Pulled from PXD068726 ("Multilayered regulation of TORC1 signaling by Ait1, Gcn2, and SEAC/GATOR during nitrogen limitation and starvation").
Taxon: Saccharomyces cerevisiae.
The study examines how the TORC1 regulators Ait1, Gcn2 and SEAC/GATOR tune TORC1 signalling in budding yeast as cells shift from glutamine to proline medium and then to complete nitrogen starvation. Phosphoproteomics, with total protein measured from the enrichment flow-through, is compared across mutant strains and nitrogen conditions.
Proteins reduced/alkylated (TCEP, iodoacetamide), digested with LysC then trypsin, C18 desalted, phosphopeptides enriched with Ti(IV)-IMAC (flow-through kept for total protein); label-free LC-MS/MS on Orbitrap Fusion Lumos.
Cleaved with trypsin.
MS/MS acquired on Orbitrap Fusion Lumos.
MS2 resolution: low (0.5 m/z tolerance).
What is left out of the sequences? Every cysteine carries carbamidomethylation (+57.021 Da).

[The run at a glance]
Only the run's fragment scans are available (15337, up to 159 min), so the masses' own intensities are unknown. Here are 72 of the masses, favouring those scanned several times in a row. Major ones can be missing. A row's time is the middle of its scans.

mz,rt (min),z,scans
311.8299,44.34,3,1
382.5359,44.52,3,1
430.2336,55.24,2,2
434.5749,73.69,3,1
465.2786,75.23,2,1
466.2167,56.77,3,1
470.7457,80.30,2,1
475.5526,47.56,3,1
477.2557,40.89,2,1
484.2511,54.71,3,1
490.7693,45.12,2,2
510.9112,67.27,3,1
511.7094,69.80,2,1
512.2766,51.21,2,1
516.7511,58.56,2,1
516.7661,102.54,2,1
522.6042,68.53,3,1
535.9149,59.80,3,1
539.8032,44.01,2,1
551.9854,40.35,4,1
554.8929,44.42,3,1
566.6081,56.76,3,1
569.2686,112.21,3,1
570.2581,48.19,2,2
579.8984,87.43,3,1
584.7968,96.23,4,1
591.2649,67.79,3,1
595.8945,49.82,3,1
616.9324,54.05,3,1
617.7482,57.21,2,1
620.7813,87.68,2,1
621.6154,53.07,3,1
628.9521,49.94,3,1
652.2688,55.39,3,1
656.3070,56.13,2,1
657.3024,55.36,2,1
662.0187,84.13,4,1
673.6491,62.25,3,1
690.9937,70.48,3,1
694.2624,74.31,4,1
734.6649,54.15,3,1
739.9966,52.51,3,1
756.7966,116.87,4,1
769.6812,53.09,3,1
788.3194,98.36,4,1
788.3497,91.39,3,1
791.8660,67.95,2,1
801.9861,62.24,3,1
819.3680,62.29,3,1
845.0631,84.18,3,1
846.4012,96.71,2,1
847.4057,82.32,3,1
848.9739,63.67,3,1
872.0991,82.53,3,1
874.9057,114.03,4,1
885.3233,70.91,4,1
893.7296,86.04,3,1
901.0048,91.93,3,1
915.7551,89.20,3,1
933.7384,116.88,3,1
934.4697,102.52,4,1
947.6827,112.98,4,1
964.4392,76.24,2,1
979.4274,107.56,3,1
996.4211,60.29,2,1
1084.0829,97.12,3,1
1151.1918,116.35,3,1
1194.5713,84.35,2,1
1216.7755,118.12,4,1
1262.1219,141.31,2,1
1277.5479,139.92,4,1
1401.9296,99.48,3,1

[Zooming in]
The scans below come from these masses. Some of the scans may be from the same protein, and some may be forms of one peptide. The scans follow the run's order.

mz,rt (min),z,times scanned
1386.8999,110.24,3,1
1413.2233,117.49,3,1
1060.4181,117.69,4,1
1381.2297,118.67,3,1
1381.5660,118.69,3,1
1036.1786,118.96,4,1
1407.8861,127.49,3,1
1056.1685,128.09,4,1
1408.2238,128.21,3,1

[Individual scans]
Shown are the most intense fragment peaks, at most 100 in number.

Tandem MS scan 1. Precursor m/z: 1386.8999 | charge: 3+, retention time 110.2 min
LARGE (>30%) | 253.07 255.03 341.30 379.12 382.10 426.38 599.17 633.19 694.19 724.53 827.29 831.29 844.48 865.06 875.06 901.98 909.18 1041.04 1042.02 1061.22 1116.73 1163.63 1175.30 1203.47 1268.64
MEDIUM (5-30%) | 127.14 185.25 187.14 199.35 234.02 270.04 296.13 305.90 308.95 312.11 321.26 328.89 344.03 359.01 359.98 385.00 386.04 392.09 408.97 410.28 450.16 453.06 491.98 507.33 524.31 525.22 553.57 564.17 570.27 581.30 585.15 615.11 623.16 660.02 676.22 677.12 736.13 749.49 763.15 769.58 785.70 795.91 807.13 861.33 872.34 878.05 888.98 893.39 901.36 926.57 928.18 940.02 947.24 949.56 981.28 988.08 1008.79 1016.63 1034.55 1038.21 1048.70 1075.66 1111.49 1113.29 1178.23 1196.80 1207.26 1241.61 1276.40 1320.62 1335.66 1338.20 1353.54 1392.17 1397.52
Peak identities:
234.02: y2+
633.19: y6+
861.33: y8+
1175.30: y11+
253.07: b2+
127.14: b2++
382.10: b3+
453.06: b4+
623.16: b6+
312.11: b6++
694.19: b7+
1061.22: b10+
1203.47: b12+
344.03: y3-H2O+
676.22: b7-H2O+
763.15: b8-H3PO4+
831.29: b17-H3PO4++
Matches:
1. DHEAAVAS(+79.97)VTAADNDDPM(+15.99)DIDDTDADTDAENLDPSSQSK selected as M+1, 0.60
2. DHEAAVASVT(+79.97)AADNDDPM(+15.99)DIDDTDADTDAENLDPSSQSK selected as M+1, 0.10
3. something else, 0.30
The peaks do not settle the modification site.

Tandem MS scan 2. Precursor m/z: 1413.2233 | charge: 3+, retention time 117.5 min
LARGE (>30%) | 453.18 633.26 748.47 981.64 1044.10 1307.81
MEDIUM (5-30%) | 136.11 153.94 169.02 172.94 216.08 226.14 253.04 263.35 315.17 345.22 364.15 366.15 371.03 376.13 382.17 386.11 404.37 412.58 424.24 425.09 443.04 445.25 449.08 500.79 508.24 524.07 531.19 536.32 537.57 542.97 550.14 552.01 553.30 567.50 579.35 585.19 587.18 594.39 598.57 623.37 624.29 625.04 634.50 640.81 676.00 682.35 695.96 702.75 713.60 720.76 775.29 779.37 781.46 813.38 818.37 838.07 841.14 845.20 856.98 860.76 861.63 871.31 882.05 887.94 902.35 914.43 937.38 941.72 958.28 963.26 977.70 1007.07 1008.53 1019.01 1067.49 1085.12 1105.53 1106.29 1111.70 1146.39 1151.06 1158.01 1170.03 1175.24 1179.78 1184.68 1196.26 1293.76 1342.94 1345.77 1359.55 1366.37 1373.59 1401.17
Peak identities:
449.08: y4+
536.32: y5+
633.26: y6+
748.47: y7+
253.04: b2+
382.17: b3+
453.18: b4+
623.37: b6+
781.46: b8+
531.19: b10++
345.22: y3-NH3+
1373.59: y13-H3PO4+
364.15: b3-H2O+
1105.53: b12-H3PO4+
1019.01: b20-H3PO4++
1184.68: b23-H3PO4++
Matches:
1. DHEAAVASVT(+79.97)AADNDDPM(+15.99)DIDDTDADT(+79.97)DAENLDPSSQSK, 0.45
2. DHEAAVAS(+79.97)VTAADNDDPM(+15.99)DIDDTDADT(+79.97)DAENLDPSSQSK, 0.20
3. DHEAAVASVT(+79.97)AADNDDPM(+15.99)DIDDT(+79.97)DADTDAENLDPSSQSK, 0.20
4. DHEAAVAS(+79.97)VTAADNDDPM(+15.99)DIDDT(+79.97)DADTDAENLDPSSQSK, 0.10
The peaks do not settle the modification site.

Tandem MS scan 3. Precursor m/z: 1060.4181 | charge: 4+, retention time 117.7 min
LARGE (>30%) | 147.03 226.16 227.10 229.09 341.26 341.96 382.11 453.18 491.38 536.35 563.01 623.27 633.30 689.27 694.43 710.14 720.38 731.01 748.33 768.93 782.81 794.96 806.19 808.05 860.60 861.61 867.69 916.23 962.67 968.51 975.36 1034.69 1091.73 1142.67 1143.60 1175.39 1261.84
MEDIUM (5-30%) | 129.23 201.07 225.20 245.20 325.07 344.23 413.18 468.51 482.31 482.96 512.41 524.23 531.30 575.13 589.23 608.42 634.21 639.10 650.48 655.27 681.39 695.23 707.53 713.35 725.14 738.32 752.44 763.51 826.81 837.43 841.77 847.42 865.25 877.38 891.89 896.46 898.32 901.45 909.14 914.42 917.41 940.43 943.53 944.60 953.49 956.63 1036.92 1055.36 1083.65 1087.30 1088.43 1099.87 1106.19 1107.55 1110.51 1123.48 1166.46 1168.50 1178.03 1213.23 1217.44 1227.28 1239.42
Peak identities:
147.03: y1+
536.35: y5+
633.30: y6+
748.33: y7+
861.61: y8+
975.36: y9+
1175.39: y11+
1166.46: y21++
382.11: b3+
453.18: b4+
524.23: b5+
623.27: b6+
694.43: b7+
531.30: b10++
344.23: y3-H2O+
482.31: b10-H3PO4++
782.81: b16-H3PO4++
962.67: b19-H3PO4++
225.20: y4++ or a2+
634.21: y6+ iso1
695.23: b7+ iso1
Matches:
1. DHEAAVAS(+79.97)VTAADNDDPM(+15.99)DIDDTDADT(+79.97)DAENLDPSSQSK selected as M+1, 0.45
2. DHEAAVAS(+79.97)VTAADNDDPM(+15.99)DIDDT(+79.97)DADTDAENLDPSSQSK selected as M+1, 0.35
3. DHEAAVASVT(+79.97)AADNDDPM(+15.99)DIDDTDADT(+79.97)DAENLDPSSQSK selected as M+1, 0.05
4. DHEAAVASVT(+79.97)AADNDDPM(+15.99)DIDDT(+79.97)DADTDAENLDPSSQSK selected as M+1, 0.05
The peaks do not settle the modification site.

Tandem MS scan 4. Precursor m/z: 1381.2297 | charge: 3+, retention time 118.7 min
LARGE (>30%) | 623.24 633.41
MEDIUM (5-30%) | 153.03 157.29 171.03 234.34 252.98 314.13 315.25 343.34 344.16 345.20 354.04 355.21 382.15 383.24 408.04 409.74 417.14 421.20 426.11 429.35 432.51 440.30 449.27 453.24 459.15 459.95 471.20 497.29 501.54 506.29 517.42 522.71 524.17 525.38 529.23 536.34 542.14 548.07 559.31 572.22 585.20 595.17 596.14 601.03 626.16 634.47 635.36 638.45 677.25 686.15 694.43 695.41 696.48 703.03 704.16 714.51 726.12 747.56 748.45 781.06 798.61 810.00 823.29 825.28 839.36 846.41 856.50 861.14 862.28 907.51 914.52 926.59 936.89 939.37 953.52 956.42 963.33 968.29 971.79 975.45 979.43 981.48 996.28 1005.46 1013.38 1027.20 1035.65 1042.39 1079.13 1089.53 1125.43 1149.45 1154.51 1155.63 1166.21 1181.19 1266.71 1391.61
Peak identities:
234.34: y2+
449.27: y4+
536.34: y5+
633.41: y6+
748.45: y7+
975.45: y9+
1391.61: y13+
252.98: b2+
382.15: b3+
453.24: b4+
524.17: b5+
623.24: b6+
694.43: b7+
981.48: b10+
344.16: y3-H2O+
506.29: b5-H2O+
953.52: a10+
634.47: y6+ iso1
695.41: b7+ iso1
Matches:
1. DHEAAVASVTAADNDDPMDIDDT(+79.97)DADTDAENLDPSSQSK, 0.35
2. DHEAAVASVT(+79.97)AADNDDPMDIDDTDADTDAENLDPSSQSK, 0.35
3. DHEAAVAS(+79.97)VTAADNDDPMDIDDTDADTDAENLDPSSQSK, 0.20
4. DHEAAVASVTAADNDDPMDIDDTDADT(+79.97)DAENLDPSSQSK, 0.10
The peaks do not settle the modification site.

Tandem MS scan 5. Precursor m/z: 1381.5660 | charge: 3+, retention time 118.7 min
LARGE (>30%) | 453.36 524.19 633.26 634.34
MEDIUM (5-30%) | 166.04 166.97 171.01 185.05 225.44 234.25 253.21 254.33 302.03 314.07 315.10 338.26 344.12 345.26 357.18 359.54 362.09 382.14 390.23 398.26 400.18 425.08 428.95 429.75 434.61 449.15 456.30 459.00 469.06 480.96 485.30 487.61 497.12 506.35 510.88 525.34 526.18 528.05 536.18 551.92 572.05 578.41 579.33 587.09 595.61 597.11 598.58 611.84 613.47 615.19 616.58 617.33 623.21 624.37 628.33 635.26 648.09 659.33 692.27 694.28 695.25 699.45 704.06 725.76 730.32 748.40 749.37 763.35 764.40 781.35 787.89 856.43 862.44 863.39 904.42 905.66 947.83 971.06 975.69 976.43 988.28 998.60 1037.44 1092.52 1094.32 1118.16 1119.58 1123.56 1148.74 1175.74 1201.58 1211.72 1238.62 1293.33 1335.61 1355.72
Peak identities:
234.25: y2+
362.09: y3+
449.15: y4+
536.18: y5+
633.26: y6+
748.40: y7+
1175.74: y11+
253.21: b2+
382.14: b3+
453.36: b4+
524.19: b5+
623.21: b6+
694.28: b7+
781.35: b8+
1123.56: b12+
1238.62: b13+
344.12: y3-H2O+
730.32: y7-H2O+
763.35: b8-H2O+
862.44: b9-H2O+
1335.61: b14-NH3+
634.34: y6+ iso1
749.37: y7+ iso1
Matches:
1. DHEAAVASVTAADNDDPMDIDDTDADT(+79.97)DAENLDPSSQSK selected as M+1, 0.55
2. DHEAAVASVTAADNDDPMDIDDT(+79.97)DADTDAENLDPSSQSK selected as M+1, 0.40
The peaks do not settle the modification site.

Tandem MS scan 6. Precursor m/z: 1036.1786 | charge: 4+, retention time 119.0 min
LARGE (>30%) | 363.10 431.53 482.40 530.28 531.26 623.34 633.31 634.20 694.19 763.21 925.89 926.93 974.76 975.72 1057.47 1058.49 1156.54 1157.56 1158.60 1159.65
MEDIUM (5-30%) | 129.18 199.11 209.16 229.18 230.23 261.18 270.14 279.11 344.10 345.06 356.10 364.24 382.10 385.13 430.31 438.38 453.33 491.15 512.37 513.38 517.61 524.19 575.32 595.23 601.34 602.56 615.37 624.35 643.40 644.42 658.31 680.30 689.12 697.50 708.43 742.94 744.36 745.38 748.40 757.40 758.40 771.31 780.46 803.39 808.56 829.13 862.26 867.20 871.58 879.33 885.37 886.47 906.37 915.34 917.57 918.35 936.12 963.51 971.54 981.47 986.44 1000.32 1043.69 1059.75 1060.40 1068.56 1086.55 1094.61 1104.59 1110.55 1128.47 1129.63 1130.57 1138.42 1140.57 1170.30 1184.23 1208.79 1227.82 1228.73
Peak identities:
633.31: y6+
748.40: y7+
1104.59: y10+
382.10: b3+
453.33: b4+
524.19: b5+
623.34: b6+
694.19: b7+
763.21: b8-H3PO4+
963.51: b10-H3PO4+
482.40: b10-H3PO4++
1068.56: b21-H3PO4++
624.35: b6+ iso1
634.20: y6+ iso1
Matches:
1. DHEAAVAS(+79.97)VTAADNDDPMDIDDTDADTDAENLDPSSQSK, 0.40
2. DHEAAVASVTAADNDDPMDIDDTDADT(+79.97)DAENLDPSSQSK, 0.30
3. DHEAAVASVTAADNDDPMDIDDT(+79.97)DADTDAENLDPSSQSK, 0.10
4. DHEAAVASVT(+79.97)AADNDDPMDIDDTDADTDAENLDPSSQSK, 0.05
The peaks do not settle the modification site.

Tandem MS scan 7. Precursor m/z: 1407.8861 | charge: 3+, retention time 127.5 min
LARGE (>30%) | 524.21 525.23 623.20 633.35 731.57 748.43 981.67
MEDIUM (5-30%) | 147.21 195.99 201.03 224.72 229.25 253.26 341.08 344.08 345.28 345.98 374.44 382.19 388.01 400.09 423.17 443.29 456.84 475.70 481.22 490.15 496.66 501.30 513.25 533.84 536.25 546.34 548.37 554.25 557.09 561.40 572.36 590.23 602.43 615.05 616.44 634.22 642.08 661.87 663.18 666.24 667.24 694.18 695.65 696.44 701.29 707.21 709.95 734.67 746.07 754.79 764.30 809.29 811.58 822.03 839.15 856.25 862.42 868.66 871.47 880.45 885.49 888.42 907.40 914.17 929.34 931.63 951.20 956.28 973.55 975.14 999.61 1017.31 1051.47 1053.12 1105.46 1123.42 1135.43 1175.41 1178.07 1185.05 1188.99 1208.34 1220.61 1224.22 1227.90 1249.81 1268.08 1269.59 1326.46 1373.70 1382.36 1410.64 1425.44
Peak identities:
147.21: y1+
536.25: y5+
633.35: y6+
748.43: y7+
1175.41: y11+
382.19: b3+
524.21: b5+
623.20: b6+
694.18: b7+
880.45: b9+
981.67: b10+
1123.42: b12+
1373.70: y13-H3PO4+
862.42: b9-H2O+
1105.46: b12-H2O+
1220.61: b13-H2O+
1269.59: b25-H3PO4++
634.22: y6+ iso1
Matches:
1. DHEAAVASVTAADNDDPMDIDDT(+79.97)DADT(+79.97)DAENLDPSSQSK, 0.45
2. DHEAAVASVT(+79.97)AADNDDPMDIDDTDADT(+79.97)DAENLDPSSQSK, 0.40
3. DHEAAVASVT(+79.97)AADNDDPMDIDDT(+79.97)DADTDAENLDPSSQSK, 0.10
The peaks do not settle the modification site.

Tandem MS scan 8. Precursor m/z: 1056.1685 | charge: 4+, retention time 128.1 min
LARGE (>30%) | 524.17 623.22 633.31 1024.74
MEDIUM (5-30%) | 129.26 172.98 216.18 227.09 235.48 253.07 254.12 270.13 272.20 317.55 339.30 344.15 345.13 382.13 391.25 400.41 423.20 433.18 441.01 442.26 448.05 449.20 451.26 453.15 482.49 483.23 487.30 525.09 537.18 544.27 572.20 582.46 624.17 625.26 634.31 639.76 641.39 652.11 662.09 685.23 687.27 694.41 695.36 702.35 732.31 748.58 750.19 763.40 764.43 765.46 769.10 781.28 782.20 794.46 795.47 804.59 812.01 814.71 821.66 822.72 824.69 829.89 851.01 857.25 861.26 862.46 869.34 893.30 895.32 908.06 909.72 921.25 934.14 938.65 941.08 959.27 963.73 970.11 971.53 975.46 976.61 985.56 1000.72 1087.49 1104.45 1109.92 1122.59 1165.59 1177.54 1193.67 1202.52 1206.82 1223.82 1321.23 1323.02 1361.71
Peak identities:
449.20: y4+
633.31: y6+
975.46: y9+
1104.45: y10+
253.07: b2+
382.13: b3+
453.15: b4+
227.09: b4++
524.17: b5+
623.22: b6+
694.41: b7+
781.28: b8+
391.25: b8++
344.15: y3-H2O+
1087.49: y10-NH3+
763.40: b8-H2O+
862.46: b9-H2O+
482.49: b10-H3PO4++
525.09: b5+ iso1
624.17: b6+ iso1
634.31: y6+ iso1
695.36: b7+ iso1
764.43: b8-H2O+ iso1
Matches:
1. DHEAAVASVT(+79.97)AADNDDPMDIDDTDADT(+79.97)DAENLDPSSQSK, 0.40
2. DHEAAVASVTAADNDDPMDIDDT(+79.97)DADT(+79.97)DAENLDPSSQSK, 0.20
3. DHEAAVASVT(+79.97)AADNDDPMDIDDT(+79.97)DADTDAENLDPSSQSK, 0.20
4. something else, 0.20
The peaks do not settle the modification site.

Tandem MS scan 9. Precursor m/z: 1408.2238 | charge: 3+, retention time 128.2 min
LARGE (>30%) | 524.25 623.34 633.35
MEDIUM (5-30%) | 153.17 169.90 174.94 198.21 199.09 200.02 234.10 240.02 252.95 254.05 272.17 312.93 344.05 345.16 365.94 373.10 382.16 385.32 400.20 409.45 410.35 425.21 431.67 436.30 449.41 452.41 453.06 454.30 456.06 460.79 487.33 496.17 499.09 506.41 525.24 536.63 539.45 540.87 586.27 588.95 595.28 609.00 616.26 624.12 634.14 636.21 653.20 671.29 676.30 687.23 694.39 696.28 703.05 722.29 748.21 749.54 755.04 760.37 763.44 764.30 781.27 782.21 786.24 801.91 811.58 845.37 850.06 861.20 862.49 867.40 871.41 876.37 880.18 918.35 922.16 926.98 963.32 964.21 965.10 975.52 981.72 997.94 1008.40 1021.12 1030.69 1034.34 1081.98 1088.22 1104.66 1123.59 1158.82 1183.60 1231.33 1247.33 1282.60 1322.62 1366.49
Peak identities:
234.10: y2+
449.41: y4+
633.35: y6+
975.52: y9+
1104.66: y10+
382.16: b3+
453.06: b4+
524.25: b5+
623.34: b6+
694.39: b7+
781.27: b8+
1123.59: b12+
676.30: b7-H2O+
763.44: b8-H2O+
862.49: b9-H2O+
425.21: a4+
595.28: a6+
764.30: b8-H2O+ iso1
782.21: b8+ iso1
Matches:
1. DHEAAVASVTAADNDDPMDIDDT(+79.97)DADT(+79.97)DAENLDPSSQSK selected as M+1, 0.85
2. DHEAAVASVT(+79.97)AADNDDPMDIDDTDADT(+79.97)DAENLDPSSQSK selected as M+1, 0.10
The peaks do not settle the modification site.

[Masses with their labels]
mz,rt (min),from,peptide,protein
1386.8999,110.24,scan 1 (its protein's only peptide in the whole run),DHEAAVAS(+79.97)VTAADNDDPM(+15.99)DIDDTDADTDAENLDPSSQSK selected as M+1 (uncertain),"PTC2, if the peptide is right (rests on one peptide)"
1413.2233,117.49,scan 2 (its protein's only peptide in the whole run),DHEAAVASVT(+79.97)AADNDDPM(+15.99)DIDDTDADT(+79.97)DAENLDPSSQSK (site uncertain),PTC2 (rests on one peptide)
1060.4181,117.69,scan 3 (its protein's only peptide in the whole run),DHEAAVAS(+79.97)VTAADNDDPM(+15.99)DIDDTDADT(+79.97)DAENLDPSSQSK selected as M+1 (site uncertain),PTC2 (rests on one peptide)
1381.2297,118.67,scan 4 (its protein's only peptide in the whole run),DHEAAVASVTAADNDDPMDIDDT(+79.97)DADTDAENLDPSSQSK (site uncertain),PTC2 (rests on one peptide)
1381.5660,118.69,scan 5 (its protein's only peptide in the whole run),DHEAAVASVTAADNDDPMDIDDTDADT(+79.97)DAENLDPSSQSK selected as M+1 (site uncertain),PTC2 (rests on one peptide)
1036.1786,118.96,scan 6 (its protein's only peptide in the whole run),DHEAAVAS(+79.97)VTAADNDDPMDIDDTDADTDAENLDPSSQSK (site uncertain),PTC2 (rests on one peptide)
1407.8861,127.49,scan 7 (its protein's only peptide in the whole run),DHEAAVASVTAADNDDPMDIDDT(+79.97)DADT(+79.97)DAENLDPSSQSK (site uncertain),PTC2 (rests on one peptide)
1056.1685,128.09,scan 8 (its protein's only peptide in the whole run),DHEAAVASVT(+79.97)AADNDDPMDIDDTDADT(+79.97)DAENLDPSSQSK (only a guess),"PTC2, if the peptide is right (rests on one peptide)"
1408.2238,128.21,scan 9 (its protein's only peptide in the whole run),DHEAAVASVTAADNDDPMDIDDT(+79.97)DADT(+79.97)DAENLDPSSQSK selected as M+1 (site uncertain),PTC2 (rests on one peptide)